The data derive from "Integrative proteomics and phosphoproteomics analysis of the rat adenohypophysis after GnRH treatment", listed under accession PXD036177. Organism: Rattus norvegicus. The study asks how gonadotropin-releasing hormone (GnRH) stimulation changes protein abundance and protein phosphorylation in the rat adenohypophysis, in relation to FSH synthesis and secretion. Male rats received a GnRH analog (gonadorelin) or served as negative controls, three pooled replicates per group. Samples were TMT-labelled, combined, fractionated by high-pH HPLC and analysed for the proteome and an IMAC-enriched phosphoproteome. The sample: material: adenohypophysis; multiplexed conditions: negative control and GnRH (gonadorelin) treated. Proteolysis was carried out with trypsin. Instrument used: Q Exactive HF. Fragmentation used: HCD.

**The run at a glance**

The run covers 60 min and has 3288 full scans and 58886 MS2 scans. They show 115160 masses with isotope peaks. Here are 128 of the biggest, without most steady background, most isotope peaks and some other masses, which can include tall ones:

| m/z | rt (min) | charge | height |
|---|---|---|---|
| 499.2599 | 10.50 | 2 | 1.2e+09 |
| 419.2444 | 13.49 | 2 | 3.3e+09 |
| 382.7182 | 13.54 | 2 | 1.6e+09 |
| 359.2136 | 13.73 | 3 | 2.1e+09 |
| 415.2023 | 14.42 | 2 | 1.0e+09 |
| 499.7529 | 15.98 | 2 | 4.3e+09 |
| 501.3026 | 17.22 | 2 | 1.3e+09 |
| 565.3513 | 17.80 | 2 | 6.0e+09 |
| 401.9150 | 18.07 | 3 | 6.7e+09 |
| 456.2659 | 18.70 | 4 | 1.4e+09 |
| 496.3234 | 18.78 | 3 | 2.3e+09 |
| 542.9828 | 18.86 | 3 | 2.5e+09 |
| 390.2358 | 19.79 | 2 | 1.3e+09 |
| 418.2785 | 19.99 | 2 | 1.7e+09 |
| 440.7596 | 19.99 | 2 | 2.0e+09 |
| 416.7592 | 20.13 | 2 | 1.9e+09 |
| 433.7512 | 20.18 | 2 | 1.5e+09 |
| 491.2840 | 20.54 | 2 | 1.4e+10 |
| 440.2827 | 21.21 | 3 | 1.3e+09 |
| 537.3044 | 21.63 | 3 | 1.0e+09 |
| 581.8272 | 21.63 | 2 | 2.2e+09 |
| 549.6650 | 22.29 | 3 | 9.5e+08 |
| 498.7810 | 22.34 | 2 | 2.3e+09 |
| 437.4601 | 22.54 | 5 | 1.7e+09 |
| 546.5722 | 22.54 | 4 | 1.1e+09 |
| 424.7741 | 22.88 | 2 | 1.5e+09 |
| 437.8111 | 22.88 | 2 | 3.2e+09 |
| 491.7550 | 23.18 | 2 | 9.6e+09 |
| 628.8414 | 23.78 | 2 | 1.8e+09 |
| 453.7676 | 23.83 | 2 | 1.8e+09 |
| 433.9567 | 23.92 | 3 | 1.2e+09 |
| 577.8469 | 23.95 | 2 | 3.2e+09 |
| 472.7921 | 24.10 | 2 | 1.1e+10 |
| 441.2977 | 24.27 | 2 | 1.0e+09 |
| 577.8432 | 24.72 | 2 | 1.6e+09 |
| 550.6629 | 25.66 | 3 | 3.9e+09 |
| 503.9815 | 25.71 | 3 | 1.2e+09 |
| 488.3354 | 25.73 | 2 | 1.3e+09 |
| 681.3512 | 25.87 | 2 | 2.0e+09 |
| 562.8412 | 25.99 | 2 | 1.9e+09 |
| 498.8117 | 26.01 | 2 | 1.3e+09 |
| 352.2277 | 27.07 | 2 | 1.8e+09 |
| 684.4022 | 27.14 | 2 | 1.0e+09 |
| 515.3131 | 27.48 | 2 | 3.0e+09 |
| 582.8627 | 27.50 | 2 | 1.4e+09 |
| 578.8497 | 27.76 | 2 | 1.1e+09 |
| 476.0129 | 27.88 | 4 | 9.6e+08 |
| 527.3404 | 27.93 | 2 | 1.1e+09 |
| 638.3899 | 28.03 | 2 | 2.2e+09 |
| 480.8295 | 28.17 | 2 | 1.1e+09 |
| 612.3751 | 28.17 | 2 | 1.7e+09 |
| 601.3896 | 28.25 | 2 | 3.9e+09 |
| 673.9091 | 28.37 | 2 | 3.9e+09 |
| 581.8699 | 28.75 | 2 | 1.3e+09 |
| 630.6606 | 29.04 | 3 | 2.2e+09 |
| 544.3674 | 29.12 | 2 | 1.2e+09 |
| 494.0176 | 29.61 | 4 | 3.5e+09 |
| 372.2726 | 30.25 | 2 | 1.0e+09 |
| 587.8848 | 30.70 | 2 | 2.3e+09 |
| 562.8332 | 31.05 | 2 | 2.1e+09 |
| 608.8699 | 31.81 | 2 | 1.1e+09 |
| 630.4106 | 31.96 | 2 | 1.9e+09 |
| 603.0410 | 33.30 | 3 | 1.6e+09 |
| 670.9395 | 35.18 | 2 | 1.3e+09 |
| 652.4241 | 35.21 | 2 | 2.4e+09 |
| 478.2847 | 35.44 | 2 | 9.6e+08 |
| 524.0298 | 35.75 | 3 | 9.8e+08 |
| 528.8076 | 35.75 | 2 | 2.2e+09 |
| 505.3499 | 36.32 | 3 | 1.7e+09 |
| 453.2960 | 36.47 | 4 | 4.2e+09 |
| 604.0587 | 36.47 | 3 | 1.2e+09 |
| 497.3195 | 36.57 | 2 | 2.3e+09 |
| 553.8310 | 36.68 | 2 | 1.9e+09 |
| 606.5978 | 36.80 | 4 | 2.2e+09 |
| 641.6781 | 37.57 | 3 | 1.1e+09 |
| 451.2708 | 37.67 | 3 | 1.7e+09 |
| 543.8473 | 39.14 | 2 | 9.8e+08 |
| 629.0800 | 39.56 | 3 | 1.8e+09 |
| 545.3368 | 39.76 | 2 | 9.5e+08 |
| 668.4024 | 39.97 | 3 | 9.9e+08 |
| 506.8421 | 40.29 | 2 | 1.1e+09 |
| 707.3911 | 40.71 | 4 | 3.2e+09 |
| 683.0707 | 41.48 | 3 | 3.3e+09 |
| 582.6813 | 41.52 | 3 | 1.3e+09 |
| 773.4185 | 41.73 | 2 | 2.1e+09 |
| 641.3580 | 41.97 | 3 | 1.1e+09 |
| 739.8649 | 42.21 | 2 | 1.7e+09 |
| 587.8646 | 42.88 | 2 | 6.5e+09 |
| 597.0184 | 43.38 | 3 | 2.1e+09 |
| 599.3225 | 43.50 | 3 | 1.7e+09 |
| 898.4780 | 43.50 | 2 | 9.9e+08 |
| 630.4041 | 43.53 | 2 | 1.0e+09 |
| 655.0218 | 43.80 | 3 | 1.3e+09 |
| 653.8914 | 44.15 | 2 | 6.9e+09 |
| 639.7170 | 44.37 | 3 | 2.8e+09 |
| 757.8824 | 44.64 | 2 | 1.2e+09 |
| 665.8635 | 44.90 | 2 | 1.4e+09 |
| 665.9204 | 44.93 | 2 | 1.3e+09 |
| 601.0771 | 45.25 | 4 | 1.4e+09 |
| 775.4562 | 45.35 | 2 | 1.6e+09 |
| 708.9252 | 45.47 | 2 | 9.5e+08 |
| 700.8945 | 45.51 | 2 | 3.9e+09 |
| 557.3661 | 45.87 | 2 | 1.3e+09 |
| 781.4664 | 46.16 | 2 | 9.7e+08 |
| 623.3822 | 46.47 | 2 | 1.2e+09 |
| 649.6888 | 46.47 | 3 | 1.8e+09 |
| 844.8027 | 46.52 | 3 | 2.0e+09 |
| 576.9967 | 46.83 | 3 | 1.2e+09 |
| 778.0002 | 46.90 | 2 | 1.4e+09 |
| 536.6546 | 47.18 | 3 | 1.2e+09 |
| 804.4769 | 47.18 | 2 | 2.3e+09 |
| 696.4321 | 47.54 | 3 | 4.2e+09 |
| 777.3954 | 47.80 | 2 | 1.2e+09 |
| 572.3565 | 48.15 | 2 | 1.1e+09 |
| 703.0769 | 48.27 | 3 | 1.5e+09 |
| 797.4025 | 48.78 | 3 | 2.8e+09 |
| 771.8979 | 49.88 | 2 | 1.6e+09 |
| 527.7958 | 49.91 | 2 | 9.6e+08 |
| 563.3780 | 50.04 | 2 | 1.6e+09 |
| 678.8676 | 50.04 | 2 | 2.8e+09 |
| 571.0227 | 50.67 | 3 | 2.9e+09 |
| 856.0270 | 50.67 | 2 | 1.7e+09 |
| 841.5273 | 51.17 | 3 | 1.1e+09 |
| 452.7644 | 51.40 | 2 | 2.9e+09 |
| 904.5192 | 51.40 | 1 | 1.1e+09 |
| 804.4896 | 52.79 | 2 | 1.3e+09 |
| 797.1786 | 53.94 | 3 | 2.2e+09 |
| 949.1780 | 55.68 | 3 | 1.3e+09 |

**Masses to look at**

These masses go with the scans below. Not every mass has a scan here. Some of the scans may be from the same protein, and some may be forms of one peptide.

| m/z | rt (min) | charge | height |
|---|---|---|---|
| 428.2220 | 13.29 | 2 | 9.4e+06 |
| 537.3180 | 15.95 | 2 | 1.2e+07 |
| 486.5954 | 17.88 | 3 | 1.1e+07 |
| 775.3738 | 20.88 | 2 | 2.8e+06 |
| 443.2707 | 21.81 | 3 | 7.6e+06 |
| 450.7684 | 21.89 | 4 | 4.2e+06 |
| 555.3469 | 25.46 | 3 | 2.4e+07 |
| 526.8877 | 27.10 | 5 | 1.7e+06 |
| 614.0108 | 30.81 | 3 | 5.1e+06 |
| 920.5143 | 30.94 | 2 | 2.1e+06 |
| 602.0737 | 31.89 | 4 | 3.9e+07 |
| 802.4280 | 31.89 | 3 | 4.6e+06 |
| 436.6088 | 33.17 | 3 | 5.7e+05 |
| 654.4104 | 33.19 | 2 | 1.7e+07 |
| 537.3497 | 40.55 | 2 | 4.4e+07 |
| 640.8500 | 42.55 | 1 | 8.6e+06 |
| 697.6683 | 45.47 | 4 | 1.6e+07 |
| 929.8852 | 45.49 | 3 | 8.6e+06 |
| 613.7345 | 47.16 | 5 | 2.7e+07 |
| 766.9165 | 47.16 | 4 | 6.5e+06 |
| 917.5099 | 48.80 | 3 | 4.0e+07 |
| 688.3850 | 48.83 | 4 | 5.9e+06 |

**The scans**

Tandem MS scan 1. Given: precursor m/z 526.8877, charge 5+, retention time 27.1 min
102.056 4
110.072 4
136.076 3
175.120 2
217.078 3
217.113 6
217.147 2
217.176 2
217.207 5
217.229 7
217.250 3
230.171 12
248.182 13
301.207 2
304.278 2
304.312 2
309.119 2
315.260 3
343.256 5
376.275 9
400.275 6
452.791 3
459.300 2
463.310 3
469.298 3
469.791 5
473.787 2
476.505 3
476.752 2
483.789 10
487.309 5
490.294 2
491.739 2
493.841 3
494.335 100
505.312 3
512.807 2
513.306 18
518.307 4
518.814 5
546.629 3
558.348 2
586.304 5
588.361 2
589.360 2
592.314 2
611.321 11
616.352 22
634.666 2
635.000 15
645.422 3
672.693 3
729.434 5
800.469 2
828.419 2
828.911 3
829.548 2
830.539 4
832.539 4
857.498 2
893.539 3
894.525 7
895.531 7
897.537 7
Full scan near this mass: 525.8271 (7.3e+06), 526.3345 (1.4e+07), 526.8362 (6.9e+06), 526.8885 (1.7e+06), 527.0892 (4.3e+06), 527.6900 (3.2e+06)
Candidates, best first: not identified

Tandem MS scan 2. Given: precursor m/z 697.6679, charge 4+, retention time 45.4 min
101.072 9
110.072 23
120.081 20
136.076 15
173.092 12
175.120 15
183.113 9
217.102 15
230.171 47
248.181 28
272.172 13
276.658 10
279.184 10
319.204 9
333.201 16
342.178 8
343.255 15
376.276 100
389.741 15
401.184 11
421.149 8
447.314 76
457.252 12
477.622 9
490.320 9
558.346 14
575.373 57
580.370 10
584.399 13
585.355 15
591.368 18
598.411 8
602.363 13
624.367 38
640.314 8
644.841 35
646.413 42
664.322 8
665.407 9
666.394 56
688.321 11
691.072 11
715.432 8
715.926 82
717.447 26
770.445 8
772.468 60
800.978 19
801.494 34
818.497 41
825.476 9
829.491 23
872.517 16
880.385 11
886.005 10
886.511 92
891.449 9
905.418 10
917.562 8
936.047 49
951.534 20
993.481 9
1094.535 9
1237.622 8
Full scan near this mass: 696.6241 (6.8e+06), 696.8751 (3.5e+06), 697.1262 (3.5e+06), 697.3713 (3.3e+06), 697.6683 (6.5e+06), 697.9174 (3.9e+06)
Candidates, best first: {"(+229.16)-EK(+229.16)YPNLQVIGGNVVTAAQAK(+229.16)": "99%"}
Source protein: Inosine-5'-monophosphate dehydrogenase 2 (Impdh2, E9PU28)
Fragment matches:
101.072 9 Imm-Q
110.072 23 none
120.081 20 none
136.076 15 Imm-Y
173.092 12 internal TA
175.120 15 none
183.113 9 none
217.102 15 none
230.171 47 cleaved tag
248.181 28 none
272.172 13 none
276.658 10 none
279.184 10 none
319.204 9 none
333.201 16 none
342.178 8 internal IGGN
343.255 15 none
376.276 100 y1
389.741 15 none
401.184 11 none
421.149 8 none
447.314 76 y2
457.252 12 none
477.622 9 none
490.320 9 none
558.346 14 y3-17
575.373 57 y3
580.370 10 none
584.399 13 none
585.355 15 none
591.368 18 none
598.411 8 none
602.363 13 b6^2
624.367 38 none
640.314 8 none
644.841 35 none
646.413 42 y4
664.322 8 none
665.407 9 none
666.394 56 b7^2
688.321 11 none
691.072 11 none
715.432 8 none
715.926 82 b8^2
717.447 26 y5
770.445 8 none
772.468 60 b9^2
800.978 19 b10^2
801.494 34 none
818.497 41 y6
825.476 9 none
829.491 23 b11^2
872.517 16 none
880.385 11 none
886.005 10 none
886.511 92 b12^2
891.449 9 none
905.418 10 none
917.562 8 y7
936.047 49 b13^2
951.534 20 none
993.481 9 none
1094.535 9 none
1237.622 8 none

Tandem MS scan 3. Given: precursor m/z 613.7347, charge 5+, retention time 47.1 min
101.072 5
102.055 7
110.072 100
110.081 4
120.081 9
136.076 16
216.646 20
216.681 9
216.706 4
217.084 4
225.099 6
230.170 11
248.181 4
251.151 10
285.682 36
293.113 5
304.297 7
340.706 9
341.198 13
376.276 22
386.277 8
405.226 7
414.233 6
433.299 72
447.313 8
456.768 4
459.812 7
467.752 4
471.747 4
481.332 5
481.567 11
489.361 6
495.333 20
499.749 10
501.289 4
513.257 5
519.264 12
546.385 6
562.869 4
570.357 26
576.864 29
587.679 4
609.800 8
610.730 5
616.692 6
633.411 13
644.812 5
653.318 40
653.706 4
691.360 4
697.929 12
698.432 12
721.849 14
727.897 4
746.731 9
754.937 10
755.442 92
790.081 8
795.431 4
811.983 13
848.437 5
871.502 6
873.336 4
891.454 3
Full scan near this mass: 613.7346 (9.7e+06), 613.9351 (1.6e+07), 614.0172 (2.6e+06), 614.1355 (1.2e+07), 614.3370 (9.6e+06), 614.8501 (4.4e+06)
Candidates, best first: {"(+229.16)-K(+229.16)LAFAYLEDLHSEFDEQHGK(+229.16)": "99%"}
Source protein: Vesicle-trafficking protein SEC22b (Sec22b, Q4KM74)
Fragment matches:
101.072 5 Imm-Q
102.055 7 Imm-E
110.072 100 Imm-H
110.081 4 none
120.081 9 Imm-F
136.076 16 Imm-Y
216.646 20 none
216.681 9 none
216.706 4 none
217.084 4 internal SE
225.099 6 internal HS
230.170 11 cleaved tag
248.181 4 none
251.151 10 internal LH
285.682 36 y3^2
293.113 5 none
304.297 7 none
340.706 9 none
341.198 13 y4-17^2
376.276 22 y1
386.277 8 b3^2
405.226 7 y5-18^2
414.233 6 y5^2
433.299 72 y2
447.313 8 none
456.768 4 none
459.812 7 b4^2
467.752 4 none
471.747 4 y6^2
481.332 5 none
481.567 11 y10^3
489.361 6 none
495.333 20 b5^2
499.749 10 none
501.289 4 none
513.257 5 none
519.264 12 y11^3
546.385 6 none
562.869 4 none
570.357 26 y3
576.864 29 b6^2
587.679 4 none
609.800 8 y8^2
610.730 5 none
616.692 6 none
633.411 13 b7^2
644.812 5 y9-17^2
653.318 40 y9^2
653.706 4 none
691.360 4 none
697.929 12 b8^2
698.432 12 b8^2 13C
721.849 14 y10^2
727.897 4 none
746.731 9 b15^3
754.937 10 none
755.442 92 b9^2
790.081 8 none
795.431 4 none
811.983 13 b10^2
848.437 5 none
871.502 6 b11-18^2
873.336 4 none
891.454 3 none

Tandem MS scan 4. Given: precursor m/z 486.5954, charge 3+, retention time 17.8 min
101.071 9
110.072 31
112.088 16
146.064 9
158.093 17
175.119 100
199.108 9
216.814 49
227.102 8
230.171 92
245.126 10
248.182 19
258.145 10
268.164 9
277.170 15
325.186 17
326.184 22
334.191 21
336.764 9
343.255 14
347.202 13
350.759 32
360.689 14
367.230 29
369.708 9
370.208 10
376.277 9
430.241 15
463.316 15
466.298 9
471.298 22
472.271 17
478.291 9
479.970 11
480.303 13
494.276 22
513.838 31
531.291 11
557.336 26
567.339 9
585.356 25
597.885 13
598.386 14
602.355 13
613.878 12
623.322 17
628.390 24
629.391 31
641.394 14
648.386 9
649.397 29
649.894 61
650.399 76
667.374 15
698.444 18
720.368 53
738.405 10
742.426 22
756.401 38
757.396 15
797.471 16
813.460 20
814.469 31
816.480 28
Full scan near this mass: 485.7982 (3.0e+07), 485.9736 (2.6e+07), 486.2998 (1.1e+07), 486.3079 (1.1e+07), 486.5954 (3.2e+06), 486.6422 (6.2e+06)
Candidates, best first: {"(+229.16)-HVSNAPEFATR": "99%"}
Source protein: Mitochondrial nicotinamide adenine dinucleotide transporter SLC25A51 (Slc25a51, Q52KK3)
Fragment matches:
101.071 9 none
110.072 31 Imm-H
112.088 16 Imm-R-17
146.064 9 none
158.093 17 y1-17
175.119 100 y1
199.108 9 none
216.814 49 none
227.102 8 none
230.171 92 cleaved tag
245.126 10 none
248.182 19 none
258.145 10 none
268.164 9 b3-18^2
277.170 15 b3^2
325.186 17 b4-18^2
326.184 22 none
334.191 21 b4^2
336.764 9 none
343.255 14 none
347.202 13 y3
350.759 32 none
360.689 14 y6^2
367.230 29 b1
369.708 9 b5^2
370.208 10 none
376.277 9 none
430.241 15 none
463.316 15 none
466.298 9 b2
471.298 22 none
472.271 17 none
478.291 9 none
479.970 11 none
480.303 13 none
494.276 22 y4
513.838 31 none
531.291 11 none
557.336 26 none
567.339 9 none
585.356 25 none
597.885 13 none
598.386 14 none
602.355 13 none
613.878 12 none
623.322 17 y5
628.390 24 none
629.391 31 none
641.394 14 none
648.386 9 none
649.397 29 none
649.894 61 none
650.399 76 none
667.374 15 b4
698.444 18 none
720.368 53 y6
738.405 10 b5
742.426 22 none
756.401 38 none
757.396 15 none
797.471 16 none
813.460 20 none
814.469 31 none
816.480 28 none

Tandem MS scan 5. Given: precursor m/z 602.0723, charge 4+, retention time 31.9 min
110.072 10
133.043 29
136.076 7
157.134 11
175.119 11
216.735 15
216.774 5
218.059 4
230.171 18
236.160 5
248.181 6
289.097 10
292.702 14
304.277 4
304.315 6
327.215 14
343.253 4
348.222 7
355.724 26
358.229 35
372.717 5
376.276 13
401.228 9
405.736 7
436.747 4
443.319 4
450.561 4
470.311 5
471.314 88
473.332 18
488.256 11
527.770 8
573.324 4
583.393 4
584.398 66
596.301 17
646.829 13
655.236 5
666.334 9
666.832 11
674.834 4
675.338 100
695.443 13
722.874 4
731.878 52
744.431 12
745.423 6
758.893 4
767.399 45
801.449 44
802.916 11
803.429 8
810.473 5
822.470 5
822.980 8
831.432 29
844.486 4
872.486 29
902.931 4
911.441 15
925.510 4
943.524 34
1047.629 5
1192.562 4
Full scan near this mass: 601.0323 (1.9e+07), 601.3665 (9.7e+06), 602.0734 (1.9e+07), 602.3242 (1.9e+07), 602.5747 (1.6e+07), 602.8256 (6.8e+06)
Candidates, best first: {"(+229.16)-QLLC(+57.02)GAAIGTHEDDK(+229.16)YR": "99%"}
Source protein: Inosine-5'-monophosphate dehydrogenase 2 (Impdh2, E9PU28)
Fragment matches:
110.072 10 Imm-H
133.043 29 Imm-C(cam)
136.076 7 Imm-Y
157.134 11 none
175.119 11 y1
216.735 15 none
216.774 5 none
218.059 4 internal C(+57.02)G
230.171 18 cleaved tag
236.160 5 none
248.181 6 none
289.097 10 internal C(+57.02)GA
292.702 14 none
304.277 4 none
304.315 6 none
327.215 14 none
343.253 4 none
348.222 7 y3^2
355.724 26 none
358.229 35 b1
372.717 5 none
376.276 13 none
401.228 9 none
405.736 7 y4^2
436.747 4 none
443.319 4 a2
450.561 4 y9^3
470.311 5 none
471.314 88 b2
473.332 18 none
488.256 11 y10^3
527.770 8 y6^2
573.324 4 none
583.393 4 none
584.398 66 b3
596.301 17 y7^2
646.829 13 y8^2
655.236 5 none
666.334 9 y9-18^2
666.832 11 y9-17^2
674.834 4 none
675.338 100 y9^2
695.443 13 y3
722.874 4 y10-18^2
731.878 52 y10^2
744.431 12 b4
745.423 6 none
758.893 4 y11-17^2
767.399 45 y11^2
801.449 44 b5
802.916 11 y12^2
803.429 8 none
810.473 5 y4
822.470 5 none
822.980 8 none
831.432 29 y13^2
844.486 4 none
872.486 29 b6
902.931 4 y14-17^2
911.441 15 y14^2
925.510 4 none
943.524 34 b7
1047.629 5 none
1192.562 4 none

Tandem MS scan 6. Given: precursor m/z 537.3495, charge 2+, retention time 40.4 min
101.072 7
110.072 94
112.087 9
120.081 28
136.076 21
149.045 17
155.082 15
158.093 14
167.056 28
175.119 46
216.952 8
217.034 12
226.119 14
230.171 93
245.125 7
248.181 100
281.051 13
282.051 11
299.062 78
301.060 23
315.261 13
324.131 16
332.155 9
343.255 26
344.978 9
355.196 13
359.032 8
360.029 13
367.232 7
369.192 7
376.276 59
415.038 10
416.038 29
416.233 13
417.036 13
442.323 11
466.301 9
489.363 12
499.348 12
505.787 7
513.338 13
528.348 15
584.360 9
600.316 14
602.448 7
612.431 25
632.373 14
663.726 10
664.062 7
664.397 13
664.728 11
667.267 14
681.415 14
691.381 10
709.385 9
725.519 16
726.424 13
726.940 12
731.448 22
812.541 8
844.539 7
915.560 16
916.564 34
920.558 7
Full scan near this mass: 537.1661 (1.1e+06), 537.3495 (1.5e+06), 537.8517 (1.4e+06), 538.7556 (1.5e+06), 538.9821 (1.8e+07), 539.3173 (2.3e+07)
Candidates, best first: {"(+229.16)-LVGIISSR": "85%"}
Source protein: Inosine-5'-monophosphate dehydrogenase 2 (Impdh2, E9PU28)
Fragment matches:
101.072 7 none
110.072 94 none
112.087 9 Imm-R-17
120.081 28 none
136.076 21 none
149.045 17 none
155.082 15 none
158.093 14 y1-17
167.056 28 none
175.119 46 y1
216.952 8 none
217.034 12 none
226.119 14 none
230.171 93 cleaved tag
245.125 7 y2-17
248.181 100 none
281.051 13 none
282.051 11 none
299.062 78 none
301.060 23 none
315.261 13 a1
324.131 16 none
332.155 9 y3-17
343.255 26 b1
344.978 9 none
355.196 13 none
359.032 8 none
360.029 13 none
367.232 7 none
369.192 7 none
376.276 59 none
415.038 10 none
416.038 29 none
416.233 13 none
417.036 13 none
442.323 11 b2
466.301 9 none
489.363 12 none
499.348 12 b3
505.787 7 none
513.338 13 none
528.348 15 precursor-18^2
584.360 9 none
600.316 14 none
602.448 7 none
612.431 25 b4
632.373 14 y6
663.726 10 none
664.062 7 none
664.397 13 none
664.728 11 none
667.267 14 none
681.415 14 none
691.381 10 none
709.385 9 none
725.519 16 b5
726.424 13 none
726.940 12 none
731.448 22 y7
812.541 8 b6
844.539 7 none
915.560 16 none
916.564 34 none
920.558 7 none

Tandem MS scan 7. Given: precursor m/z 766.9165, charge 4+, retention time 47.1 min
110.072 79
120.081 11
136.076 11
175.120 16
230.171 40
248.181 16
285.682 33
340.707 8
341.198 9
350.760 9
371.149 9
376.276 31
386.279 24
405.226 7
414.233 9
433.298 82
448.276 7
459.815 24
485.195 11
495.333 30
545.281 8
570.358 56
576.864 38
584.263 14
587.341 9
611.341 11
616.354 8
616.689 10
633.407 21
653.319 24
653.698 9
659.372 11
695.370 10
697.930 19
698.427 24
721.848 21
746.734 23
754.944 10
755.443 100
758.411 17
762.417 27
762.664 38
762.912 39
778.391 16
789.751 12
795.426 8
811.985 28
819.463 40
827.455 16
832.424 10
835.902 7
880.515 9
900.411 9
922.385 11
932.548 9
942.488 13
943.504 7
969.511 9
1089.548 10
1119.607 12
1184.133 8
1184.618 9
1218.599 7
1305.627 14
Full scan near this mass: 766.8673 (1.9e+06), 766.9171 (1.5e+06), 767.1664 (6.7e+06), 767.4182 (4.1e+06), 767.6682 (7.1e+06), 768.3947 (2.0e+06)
The same neutral mass as scan 3, at another charge and at about the same time. Shared peaks include scan 3's b15^3, y1, y2, y3, y3^2, y5^2, y9^2 and y10^2.
Candidates, best first: {"(+229.16)-K(+229.16)LAFAYLEDLHSEFDEQHGK(+229.16)": "99%"}
Source protein: Vesicle-trafficking protein SEC22b (Sec22b, Q4KM74)
Fragment matches:
110.072 79 Imm-H
120.081 11 Imm-F
136.076 11 Imm-Y
175.120 16 none
230.171 40 cleaved tag
248.181 16 none
285.682 33 y3^2
340.707 8 none
341.198 9 y4-17^2
350.760 9 b2^2
371.149 9 none
376.276 31 y1
386.279 24 b3^2
405.226 7 y5-18^2
414.233 9 y5^2
433.298 82 y2
448.276 7 none
459.815 24 b4^2
485.195 11 none
495.333 30 b5^2
545.281 8 y7^2
570.358 56 y3
576.864 38 b6^2
584.263 14 none
587.341 9 b11^3
611.341 11 none
616.354 8 b12^3
616.689 10 b12^3 13C
633.407 21 b7^2
653.319 24 y9^2
653.698 9 none
659.372 11 b13^3
695.370 10 none
697.930 19 b8^2
698.427 24 b8^2 13C
721.848 21 y10^2
746.734 23 b15^3
754.944 10 none
755.443 100 b9^2
758.411 17 none
762.417 27 precursor-18^4
762.664 38 precursor-17^4
762.912 39 precursor-17^4 13C
778.391 16 y11^2
789.751 12 b16^3
795.426 8 none
811.985 28 b10^2
819.463 40 none
827.455 16 y5
832.424 10 none
835.902 7 y12^2
880.515 9 b11^2
900.411 9 none
922.385 11 none
932.548 9 none
942.488 13 y6
943.504 7 none
969.511 9 none
1089.548 10 y7
1119.607 12 b15^2
1184.133 8 b16^2
1184.618 9 none
1218.599 7 y8
1305.627 14 y9

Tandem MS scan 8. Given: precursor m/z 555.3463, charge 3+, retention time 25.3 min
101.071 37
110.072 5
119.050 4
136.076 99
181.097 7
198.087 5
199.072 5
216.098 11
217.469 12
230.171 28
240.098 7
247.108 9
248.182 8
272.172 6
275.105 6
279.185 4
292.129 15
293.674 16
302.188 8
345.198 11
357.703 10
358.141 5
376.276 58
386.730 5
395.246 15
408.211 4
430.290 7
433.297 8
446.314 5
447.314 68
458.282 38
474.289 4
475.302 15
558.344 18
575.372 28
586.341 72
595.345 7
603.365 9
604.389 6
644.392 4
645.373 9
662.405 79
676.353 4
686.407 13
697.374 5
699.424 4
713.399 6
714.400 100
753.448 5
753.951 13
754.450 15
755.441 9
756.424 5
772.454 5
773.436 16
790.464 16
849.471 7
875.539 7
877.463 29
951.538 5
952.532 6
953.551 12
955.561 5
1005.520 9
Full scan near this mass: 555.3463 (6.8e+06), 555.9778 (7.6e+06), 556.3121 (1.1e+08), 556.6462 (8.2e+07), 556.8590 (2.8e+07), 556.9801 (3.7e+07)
Candidates, best first: {"(+229.16)-K(+229.16)SDASLEVK(+229.16)": "95%"}
Source protein: MAP7 domain-containing protein 2 (Map7d2, D4A4L4)
Fragment matches:
101.071 37 none
110.072 5 none
119.050 4 none
136.076 99 none
181.097 7 none
198.087 5 none
199.072 5 none
216.098 11 none
217.469 12 none
230.171 28 cleaved tag
240.098 7 none
247.108 9 none
248.182 8 none
272.172 6 none
275.105 6 none
279.185 4 none
292.129 15 none
293.674 16 none
302.188 8 none
345.198 11 none
357.703 10 none
358.141 5 none
376.276 58 y1
386.730 5 b3-17^2
395.246 15 b3^2
408.211 4 none
430.290 7 none
433.297 8 none
446.314 5 none
447.314 68 none
458.282 38 none
474.289 4 b5^2
475.302 15 none
558.344 18 none
575.372 28 none
586.341 72 b7-18^2
595.345 7 b7^2
603.365 9 none
604.389 6 y3
644.392 4 none
645.373 9 none
662.405 79 none
676.353 4 none
686.407 13 none
697.374 5 none
699.424 4 none
713.399 6 none
714.400 100 none
753.448 5 none
753.951 13 none
754.450 15 none
755.441 9 none
756.424 5 none
772.454 5 b3-17
773.436 16 none
790.464 16 none
849.471 7 none
875.539 7 y6
877.463 29 none
951.538 5 none
952.532 6 none
953.551 12 none
955.561 5 none
1005.520 9 none

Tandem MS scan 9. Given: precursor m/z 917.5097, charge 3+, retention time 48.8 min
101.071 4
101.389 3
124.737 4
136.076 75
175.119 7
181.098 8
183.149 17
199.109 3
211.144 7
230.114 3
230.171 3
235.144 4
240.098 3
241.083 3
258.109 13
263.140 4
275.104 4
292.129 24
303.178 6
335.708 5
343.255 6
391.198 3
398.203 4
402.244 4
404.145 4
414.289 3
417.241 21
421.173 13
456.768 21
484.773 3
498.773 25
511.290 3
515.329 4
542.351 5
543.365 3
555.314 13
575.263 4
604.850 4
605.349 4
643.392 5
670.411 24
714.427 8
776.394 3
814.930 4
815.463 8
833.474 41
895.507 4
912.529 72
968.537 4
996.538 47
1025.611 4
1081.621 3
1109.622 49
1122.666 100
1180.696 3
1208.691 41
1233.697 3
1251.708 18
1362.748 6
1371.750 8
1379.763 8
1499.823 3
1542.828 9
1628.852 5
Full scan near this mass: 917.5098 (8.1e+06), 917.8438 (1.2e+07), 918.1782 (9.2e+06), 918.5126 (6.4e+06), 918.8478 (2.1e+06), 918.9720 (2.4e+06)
Candidates, best first: {"(+229.16)-LAQQYYLVYQEPIPTAQLVQR": "99%"}
Source protein: Proteasome subunit alpha type-2 (Psma2, P17220)
Fragment matches:
101.071 4 Imm-Q
101.389 3 none
124.737 4 none
136.076 75 Imm-Y
175.119 7 y1
181.098 8 internal PT-18
183.149 17 internal PI-28
199.109 3 internal PT
211.144 7 internal PI
230.114 3 internal QE-28
230.171 3 cleaved tag
235.144 4 internal VY-28
240.098 3 internal QE-18
241.083 3 none
258.109 13 internal QE
263.140 4 internal VY
275.104 4 none
292.129 24 internal QY
303.178 6 y2
335.708 5 none
343.255 6 b1
391.198 3 internal VYQ
398.203 4 internal PTAQ
402.244 4 y3
404.145 4 none
414.289 3 b2
417.241 21 none
421.173 13 internal YQE
456.768 21 y8^2
484.773 3 none
498.773 25 none
511.290 3 internal PTAQL
515.329 4 y4
542.351 5 b3
543.365 3 none
555.314 13 none
575.263 4 none
604.850 4 none
605.349 4 none
643.392 5 y5
670.411 24 b4
714.427 8 y6
776.394 3 none
814.930 4 none
815.463 8 none
833.474 41 b5
895.507 4 y8-17
912.529 72 y8
968.537 4 a6
996.538 47 b6
1025.611 4 y9
1081.621 3 a7
1109.622 49 b7
1122.666 100 y10
1180.696 3 a8
1208.691 41 b8
1233.697 3 y11-18
1251.708 18 y11
1362.748 6 y12-17
1371.750 8 b9
1379.763 8 y12
1499.823 3 b10
1542.828 9 y13
1628.852 5 b11

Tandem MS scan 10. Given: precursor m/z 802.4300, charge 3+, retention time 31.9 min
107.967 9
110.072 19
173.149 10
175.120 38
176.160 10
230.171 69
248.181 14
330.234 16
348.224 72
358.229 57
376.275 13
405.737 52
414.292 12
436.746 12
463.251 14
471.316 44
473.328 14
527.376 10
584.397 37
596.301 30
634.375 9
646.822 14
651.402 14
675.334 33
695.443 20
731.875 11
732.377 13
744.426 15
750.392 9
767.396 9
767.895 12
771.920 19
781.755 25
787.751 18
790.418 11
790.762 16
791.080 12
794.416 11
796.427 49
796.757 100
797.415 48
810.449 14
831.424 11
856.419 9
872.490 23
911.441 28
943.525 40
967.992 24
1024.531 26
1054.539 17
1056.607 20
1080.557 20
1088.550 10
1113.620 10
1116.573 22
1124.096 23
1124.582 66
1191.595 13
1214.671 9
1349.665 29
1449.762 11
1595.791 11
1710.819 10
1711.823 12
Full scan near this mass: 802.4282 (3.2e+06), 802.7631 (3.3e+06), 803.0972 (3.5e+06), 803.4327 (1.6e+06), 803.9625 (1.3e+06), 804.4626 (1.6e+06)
Same neutral mass as scan 5, in a different charge state and at about the same time. Recurring here: scan 5's y4^2, y7^2, y8^2, y9^2, y10^2, y11^2, y13^2 and y14^2.
Candidates, best first: {"(+229.16)-QLLC(+57.02)GAAIGTHEDDK(+229.16)YR": "99%"}
Source protein: Inosine-5'-monophosphate dehydrogenase 2 (Impdh2, E9PU28)
Fragment matches:
107.967 9 none
110.072 19 Imm-H
173.149 10 none
175.120 38 y1
176.160 10 none
230.171 69 cleaved tag
248.181 14 none
330.234 16 a1
348.224 72 y3^2
358.229 57 b1
376.275 13 none
405.737 52 y4^2
414.292 12 none
436.746 12 none
463.251 14 y5^2
471.316 44 b2
473.328 14 none
527.376 10 none
584.397 37 b3
596.301 30 y7^2
634.375 9 none
646.822 14 y8^2
651.402 14 none
675.334 33 y9^2
695.443 20 y3
731.875 11 y10^2
732.377 13 b12-17^2
744.426 15 b4
750.392 9 none
767.396 9 y11^2
767.895 12 y11^2 13C
771.920 19 none
781.755 25 none
787.751 18 none
790.418 11 none
790.762 16 none
791.080 12 none
794.416 11 none
796.427 49 precursor-18^3
796.757 100 precursor-17^3
797.415 48 none
810.449 14 none
831.424 11 y13^2
856.419 9 none
872.490 23 b6
911.441 28 y14^2
943.525 40 b7
967.992 24 y15^2
1024.531 26 y16^2
1054.539 17 y6
1056.607 20 b8
1080.557 20 none
1088.550 10 none
1113.620 10 b9
1116.573 22 none
1124.096 23 none
1124.582 66 none
1191.595 13 y7
1214.671 9 b10
1349.665 29 y9
1449.762 11 none
1595.791 11 b13
1710.819 10 b14
1711.823 12 b14 13C

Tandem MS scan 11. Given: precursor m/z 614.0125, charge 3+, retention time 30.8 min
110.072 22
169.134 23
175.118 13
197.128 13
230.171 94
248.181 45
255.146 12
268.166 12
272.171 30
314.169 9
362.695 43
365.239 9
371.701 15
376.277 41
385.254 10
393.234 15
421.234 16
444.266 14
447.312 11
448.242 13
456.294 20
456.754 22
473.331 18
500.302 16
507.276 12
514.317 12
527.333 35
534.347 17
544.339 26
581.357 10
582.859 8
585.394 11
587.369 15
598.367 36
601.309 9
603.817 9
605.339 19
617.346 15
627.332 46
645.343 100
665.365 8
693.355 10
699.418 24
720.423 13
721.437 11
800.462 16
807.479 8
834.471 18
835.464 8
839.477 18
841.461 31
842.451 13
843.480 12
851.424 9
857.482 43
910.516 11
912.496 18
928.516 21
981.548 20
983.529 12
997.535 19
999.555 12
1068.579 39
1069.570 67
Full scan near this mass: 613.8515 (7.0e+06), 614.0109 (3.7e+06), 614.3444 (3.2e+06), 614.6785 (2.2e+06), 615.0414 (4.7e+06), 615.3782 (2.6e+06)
Candidates, best first: {"(+229.16)-GEAGTPVAAGTTAAAIPR": "99%"}
Source protein: Numb-like protein (Numbl, A1L1I3)
Fragment matches:
110.072 22 none
169.134 23 none
175.118 13 y1
197.128 13 none
230.171 94 cleaved tag
248.181 45 none
255.146 12 y2-17
268.166 12 internal PVA
272.171 30 y2
314.169 9 none
362.695 43 none
365.239 9 none
371.701 15 none
376.277 41 none
385.254 10 y3
393.234 15 none
421.234 16 none
444.266 14 none
447.312 11 none
448.242 13 none
456.294 20 y4
456.754 22 none
473.331 18 none
500.302 16 none
507.276 12 none
514.317 12 none
527.333 35 y5
534.347 17 none
544.339 26 none
581.357 10 none
582.859 8 none
585.394 11 none
587.369 15 none
598.367 36 y6
601.309 9 none
603.817 9 none
605.339 19 none
617.346 15 a5
627.332 46 b5-18
645.343 100 b5
665.365 8 none
693.355 10 none
699.418 24 y7
720.423 13 none
721.437 11 none
800.462 16 y8
807.479 8 none
834.471 18 none
835.464 8 none
839.477 18 y9-18
841.461 31 b7
842.451 13 none
843.480 12 none
851.424 9 none
857.482 43 y9
910.516 11 y10-18
912.496 18 b8
928.516 21 y10
981.548 20 y11-18
983.529 12 b9
997.535 19 none
999.555 12 y11
1068.579 39 none
1069.570 67 none

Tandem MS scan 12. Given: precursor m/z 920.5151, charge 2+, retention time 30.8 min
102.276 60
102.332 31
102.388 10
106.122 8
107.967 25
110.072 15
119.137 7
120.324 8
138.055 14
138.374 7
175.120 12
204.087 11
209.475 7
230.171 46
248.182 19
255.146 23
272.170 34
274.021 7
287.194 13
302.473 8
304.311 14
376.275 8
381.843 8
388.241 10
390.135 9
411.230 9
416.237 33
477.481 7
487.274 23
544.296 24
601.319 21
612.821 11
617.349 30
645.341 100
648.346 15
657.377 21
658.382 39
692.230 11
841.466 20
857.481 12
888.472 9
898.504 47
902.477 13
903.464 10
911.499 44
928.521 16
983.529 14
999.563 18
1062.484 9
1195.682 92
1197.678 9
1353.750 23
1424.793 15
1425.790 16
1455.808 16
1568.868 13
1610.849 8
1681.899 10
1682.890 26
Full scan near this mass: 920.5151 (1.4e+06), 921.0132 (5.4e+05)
The same neutral mass as scan 11, in a different charge state and at about the same time. The peaks in common include scan 11's b5, b7, b9, y1, y2, y9, y10 and y11.
Candidates, best first: {"(+229.16)-GEAGTPVAAGTTAAAIPR": "99%"}
Source protein: Numb-like protein (Numbl, A1L1I3)
Fragment matches:
102.276 60 none
102.332 31 none
102.388 10 none
106.122 8 none
107.967 25 none
110.072 15 none
119.137 7 none
120.324 8 none
138.055 14 none
138.374 7 none
175.120 12 y1
204.087 11 none
209.475 7 none
230.171 46 cleaved tag
248.182 19 none
255.146 23 y2-17
272.170 34 y2
274.021 7 none
287.194 13 b1
302.473 8 none
304.311 14 none
376.275 8 none
381.843 8 none
388.241 10 a2
390.135 9 none
411.230 9 none
416.237 33 b2
477.481 7 none
487.274 23 b3
544.296 24 b4
601.319 21 none
612.821 11 none
617.349 30 a5
645.341 100 b5
648.346 15 none
657.377 21 none
658.382 39 none
692.230 11 none
841.466 20 b7
857.481 12 y9
888.472 9 none
898.504 47 none
902.477 13 none
903.464 10 none
911.499 44 precursor-18^2
928.521 16 y10
983.529 14 b9
999.563 18 y11
1062.484 9 none
1195.682 92 y13
1197.678 9 none
1353.750 23 y15
1424.793 15 y16
1425.790 16 y16 13C
1455.808 16 none
1568.868 13 b16
1610.849 8 none
1681.899 10 none
1682.890 26 none

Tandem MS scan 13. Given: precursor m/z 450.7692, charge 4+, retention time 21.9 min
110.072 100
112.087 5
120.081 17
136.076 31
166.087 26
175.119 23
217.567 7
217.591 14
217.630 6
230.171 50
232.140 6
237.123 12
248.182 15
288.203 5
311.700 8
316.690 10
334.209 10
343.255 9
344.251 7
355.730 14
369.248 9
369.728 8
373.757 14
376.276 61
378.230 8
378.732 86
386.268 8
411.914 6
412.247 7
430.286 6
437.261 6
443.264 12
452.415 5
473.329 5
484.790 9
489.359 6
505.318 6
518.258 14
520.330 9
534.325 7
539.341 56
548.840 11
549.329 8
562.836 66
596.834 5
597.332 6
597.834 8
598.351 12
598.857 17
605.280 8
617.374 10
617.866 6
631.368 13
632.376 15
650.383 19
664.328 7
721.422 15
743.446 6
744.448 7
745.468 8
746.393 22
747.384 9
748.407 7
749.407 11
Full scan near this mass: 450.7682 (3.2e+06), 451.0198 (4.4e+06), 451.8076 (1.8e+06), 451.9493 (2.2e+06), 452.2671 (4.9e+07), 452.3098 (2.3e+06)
Candidates, best first: {"(+229.16)-ISRPPTSVGHYK(+229.16)": "99%"}
Source protein: Beta-1,4-galactosyltransferase 3 (B4galt3, Q6P768)
Fragment matches:
110.072 100 Imm-H
112.087 5 Imm-R-17
120.081 17 none
136.076 31 Imm-Y
166.087 26 none
175.119 23 none
217.567 7 none
217.591 14 none
217.630 6 none
230.171 50 cleaved tag
232.140 6 none
237.123 12 none
248.182 15 none
288.203 5 none
311.700 8 none
316.690 10 none
334.209 10 none
343.255 9 b1
344.251 7 none
355.730 14 none
369.248 9 none
369.728 8 none
373.757 14 none
376.276 61 y1
378.230 8 none
378.732 86 none
386.268 8 none
411.914 6 none
412.247 7 none
430.286 6 b2
437.261 6 none
443.264 12 none
452.415 5 none
473.329 5 none
484.790 9 b7^2
489.359 6 none
505.318 6 none
518.258 14 none
520.330 9 none
534.325 7 b8^2
539.341 56 y2
548.840 11 none
549.329 8 none
562.836 66 b9^2
596.834 5 none
597.332 6 none
597.834 8 none
598.351 12 none
598.857 17 none
605.280 8 none
617.374 10 none
617.866 6 none
631.368 13 b10^2
632.376 15 none
650.383 19 none
664.328 7 none
721.422 15 none
743.446 6 none
744.448 7 none
745.468 8 none
746.393 22 none
747.384 9 none
748.407 7 none
749.407 11 none

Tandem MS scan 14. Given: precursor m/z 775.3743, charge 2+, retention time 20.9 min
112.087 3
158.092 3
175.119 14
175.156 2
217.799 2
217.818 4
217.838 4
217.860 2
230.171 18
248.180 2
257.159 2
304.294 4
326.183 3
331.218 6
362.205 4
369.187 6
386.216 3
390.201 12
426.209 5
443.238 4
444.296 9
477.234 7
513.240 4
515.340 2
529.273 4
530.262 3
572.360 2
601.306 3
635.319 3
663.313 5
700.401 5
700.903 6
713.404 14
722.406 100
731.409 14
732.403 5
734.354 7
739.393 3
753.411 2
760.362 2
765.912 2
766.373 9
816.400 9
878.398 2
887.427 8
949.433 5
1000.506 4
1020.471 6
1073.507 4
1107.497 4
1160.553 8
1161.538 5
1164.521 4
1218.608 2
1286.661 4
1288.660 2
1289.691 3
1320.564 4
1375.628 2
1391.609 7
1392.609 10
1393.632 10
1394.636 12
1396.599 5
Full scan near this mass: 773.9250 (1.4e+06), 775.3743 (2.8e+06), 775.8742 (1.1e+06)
Candidates, best first: {"(+229.16)-C(+57.02)SWAGSAASGPGGR": "99%"}
Source protein: MAP7 domain-containing protein 2 (Map7d2, D4A4L4)
Fragment matches:
112.087 3 Imm-R-17
158.092 3 y1-17
175.119 14 y1
175.156 2 none
217.799 2 none
217.818 4 none
217.838 4 none
217.860 2 none
230.171 18 cleaved tag
248.180 2 none
257.159 2 none
304.294 4 none
326.183 3 none
331.218 6 none
362.205 4 a1
369.187 6 y4-17
386.216 3 y4
390.201 12 b1
426.209 5 y5-17
443.238 4 y5
444.296 9 none
477.234 7 b2
513.240 4 y6-17
515.340 2 none
529.273 4 none
530.262 3 y6
572.360 2 none
601.306 3 y7
635.319 3 a3
663.313 5 b3
700.401 5 none
700.903 6 none
713.404 14 none
722.406 100 none
731.409 14 none
732.403 5 none
734.354 7 b4
739.393 3 none
753.411 2 none
760.362 2 none
765.912 2 none
766.373 9 precursor-18^2
816.400 9 y10
878.398 2 b6
887.427 8 y11
949.433 5 b7
1000.506 4 none
1020.471 6 b8
1073.507 4 y12
1107.497 4 b9
1160.553 8 y13
1161.538 5 none
1164.521 4 b10
1218.608 2 none
1286.661 4 none
1288.660 2 none
1289.691 3 none
1320.564 4 none
1375.628 2 b13
1391.609 7 none
1392.609 10 none
1393.632 10 none
1394.636 12 none
1396.599 5 none

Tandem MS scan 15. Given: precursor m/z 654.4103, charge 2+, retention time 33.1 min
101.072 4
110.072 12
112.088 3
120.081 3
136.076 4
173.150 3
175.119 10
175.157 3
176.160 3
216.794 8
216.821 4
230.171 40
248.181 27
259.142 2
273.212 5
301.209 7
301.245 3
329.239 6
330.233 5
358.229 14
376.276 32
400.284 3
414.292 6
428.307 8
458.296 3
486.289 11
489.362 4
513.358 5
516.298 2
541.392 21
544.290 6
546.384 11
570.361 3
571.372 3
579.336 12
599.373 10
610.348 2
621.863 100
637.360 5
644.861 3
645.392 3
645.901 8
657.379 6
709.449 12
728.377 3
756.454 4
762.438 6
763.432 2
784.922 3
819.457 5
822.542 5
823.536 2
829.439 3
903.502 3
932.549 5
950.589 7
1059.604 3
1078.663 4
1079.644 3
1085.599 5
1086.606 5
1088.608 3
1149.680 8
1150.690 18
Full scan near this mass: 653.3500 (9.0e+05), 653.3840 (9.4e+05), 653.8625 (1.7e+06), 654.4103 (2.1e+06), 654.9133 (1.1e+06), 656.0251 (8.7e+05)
Candidates, best first: {"(+229.16)-QQLYGIK(+229.16)": "99%"}
Source protein: Mitochondrial nicotinamide adenine dinucleotide transporter SLC25A51 (Slc25a51, Q52KK3)
Fragment matches:
101.072 4 Imm-Q
110.072 12 none
112.088 3 none
120.081 3 none
136.076 4 Imm-Y
173.150 3 none
175.119 10 none
175.157 3 none
176.160 3 none
216.794 8 none
216.821 4 none
230.171 40 cleaved tag
248.181 27 none
259.142 2 none
273.212 5 none
301.209 7 none
301.245 3 none
329.239 6 none
330.233 5 a1
358.229 14 b1
376.276 32 y1
400.284 3 none
414.292 6 none
428.307 8 none
458.296 3 a2
486.289 11 b2
489.362 4 y2
513.358 5 none
516.298 2 none
541.392 21 none
544.290 6 none
546.384 11 y3
570.361 3 none
571.372 3 a3
579.336 12 none
599.373 10 b3
610.348 2 none
621.863 100 none
637.360 5 none
644.861 3 none
645.392 3 none
645.901 8 precursor-17^2
657.379 6 none
709.449 12 y4
728.377 3 none
756.454 4 none
762.438 6 b4
763.432 2 none
784.922 3 none
819.457 5 b5
822.542 5 y5
823.536 2 none
829.439 3 none
903.502 3 none
932.549 5 b6
950.589 7 y6
1059.604 3 none
1078.663 4 none
1079.644 3 none
1085.599 5 none
1086.606 5 none
1088.608 3 none
1149.680 8 none
1150.690 18 none

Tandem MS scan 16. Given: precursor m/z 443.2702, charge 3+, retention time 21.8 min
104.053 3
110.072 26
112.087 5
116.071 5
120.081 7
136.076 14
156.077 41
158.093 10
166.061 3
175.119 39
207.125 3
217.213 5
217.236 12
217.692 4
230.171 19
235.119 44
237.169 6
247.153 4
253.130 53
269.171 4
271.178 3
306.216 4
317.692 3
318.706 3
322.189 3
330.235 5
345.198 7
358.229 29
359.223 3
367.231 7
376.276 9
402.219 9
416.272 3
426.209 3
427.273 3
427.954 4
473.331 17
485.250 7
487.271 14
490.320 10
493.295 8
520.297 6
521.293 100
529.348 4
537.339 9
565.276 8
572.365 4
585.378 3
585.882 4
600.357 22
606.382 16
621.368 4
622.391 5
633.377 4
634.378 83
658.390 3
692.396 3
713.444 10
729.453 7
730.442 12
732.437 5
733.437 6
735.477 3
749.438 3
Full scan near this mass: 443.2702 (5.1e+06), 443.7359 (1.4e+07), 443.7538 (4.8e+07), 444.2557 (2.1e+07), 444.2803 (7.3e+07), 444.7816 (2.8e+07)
Candidates, best first: {"(+229.16)-HVAVAMNK(+229.16)": "90%"}
Source protein: Beta-1,4-galactosyltransferase 3 (B4galt3, Q6P768)
Fragment matches:
104.053 3 Imm-M
110.072 26 Imm-H
112.087 5 none
116.071 5 none
120.081 7 none
136.076 14 none
156.077 41 none
158.093 10 none
166.061 3 none
175.119 39 none
207.125 3 none
217.213 5 none
217.236 12 none
217.692 4 none
230.171 19 cleaved tag
235.119 44 none
237.169 6 none
247.153 4 none
253.130 53 none
269.171 4 b3^2
271.178 3 none
306.216 4 none
317.692 3 none
318.706 3 b4^2
322.189 3 none
330.235 5 none
345.198 7 none
358.229 29 none
359.223 3 none
367.231 7 b1
376.276 9 y1
402.219 9 none
416.272 3 none
426.209 3 none
427.273 3 none
427.954 4 none
473.331 17 none
485.250 7 none
487.271 14 none
490.320 10 y2
493.295 8 none
520.297 6 none
521.293 100 none
529.348 4 none
537.339 9 b3
565.276 8 none
572.365 4 none
585.378 3 none
585.882 4 none
600.357 22 none
606.382 16 none
621.368 4 y3
622.391 5 none
633.377 4 none
634.378 83 none
658.390 3 none
692.396 3 y4
713.444 10 none
729.453 7 none
730.442 12 none
732.437 5 none
733.437 6 none
735.477 3 none
749.438 3 none

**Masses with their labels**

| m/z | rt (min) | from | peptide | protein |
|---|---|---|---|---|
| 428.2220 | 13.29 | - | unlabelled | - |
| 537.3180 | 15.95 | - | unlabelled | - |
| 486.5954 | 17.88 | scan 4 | (+229.16)-HVSNAPEFATR | Slc25a51 |
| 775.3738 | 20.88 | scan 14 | (+229.16)-C(+57.02)SWAGSAASGPGGR | Map7d2 |
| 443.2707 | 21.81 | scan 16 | (+229.16)-HVAVAMNK(+229.16) | B4galt3 |
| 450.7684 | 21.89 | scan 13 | (+229.16)-ISRPPTSVGHYK(+229.16) | B4galt3 |
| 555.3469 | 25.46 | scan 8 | (+229.16)-K(+229.16)SDASLEVK(+229.16) | Map7d2 |
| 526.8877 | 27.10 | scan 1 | unlabelled | - |
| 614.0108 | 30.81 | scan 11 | (+229.16)-GEAGTPVAAGTTAAAIPR | Numbl |
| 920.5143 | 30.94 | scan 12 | (+229.16)-GEAGTPVAAGTTAAAIPR | Numbl |
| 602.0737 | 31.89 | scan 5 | (+229.16)-QLLC(+57.02)GAAIGTHEDDK(+229.16)YR | Impdh2 |
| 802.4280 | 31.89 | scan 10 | (+229.16)-QLLC(+57.02)GAAIGTHEDDK(+229.16)YR | Impdh2 |
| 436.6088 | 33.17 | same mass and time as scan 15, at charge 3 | (+229.16)-QQLYGIK(+229.16) | Slc25a51 |
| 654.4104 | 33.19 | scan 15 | (+229.16)-QQLYGIK(+229.16) | Slc25a51 |
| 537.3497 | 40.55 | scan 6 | (+229.16)-LVGIISSR | Impdh2 |
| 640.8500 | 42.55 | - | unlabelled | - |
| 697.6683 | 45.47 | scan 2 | (+229.16)-EK(+229.16)YPNLQVIGGNVVTAAQAK(+229.16) | Impdh2 |
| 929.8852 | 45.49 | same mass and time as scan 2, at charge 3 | (+229.16)-EK(+229.16)YPNLQVIGGNVVTAAQAK(+229.16) | Impdh2 |
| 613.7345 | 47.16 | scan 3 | (+229.16)-K(+229.16)LAFAYLEDLHSEFDEQHGK(+229.16) | Sec22b |
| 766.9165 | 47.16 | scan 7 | (+229.16)-K(+229.16)LAFAYLEDLHSEFDEQHGK(+229.16) | Sec22b |
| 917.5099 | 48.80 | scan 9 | (+229.16)-LAQQYYLVYQEPIPTAQLVQR | Psma2 |
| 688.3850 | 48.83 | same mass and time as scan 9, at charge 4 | (+229.16)-LAQQYYLVYQEPIPTAQLVQR | Psma2 |

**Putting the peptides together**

- Scans 2, 5, 6 and 10: 3 peptides of Inosine-5'-monophosphate dehydrogenase 2 (Impdh2, E9PU28). These scans cover residues 154-161, 243-259 and 292-311 of its 514 residues.
- Scans 4 and 15: 2 peptides of Mitochondrial nicotinamide adenine dinucleotide transporter SLC25A51 (Slc25a51, Q52KK3). These scans cover residues 58-64 and 112-122 of its 298 residues.
- Scans 8 and 14: 2 peptides of MAP7 domain-containing protein 2 (Map7d2, D4A4L4). These scans cover residues 151-164 and 584-592 of its 763 residues.
- Scans 13 and 16: 2 peptides of Beta-1,4-galactosyltransferase 3 (B4galt3, Q6P768). These scans cover residues 218-225 and 278-289 of its 395 residues.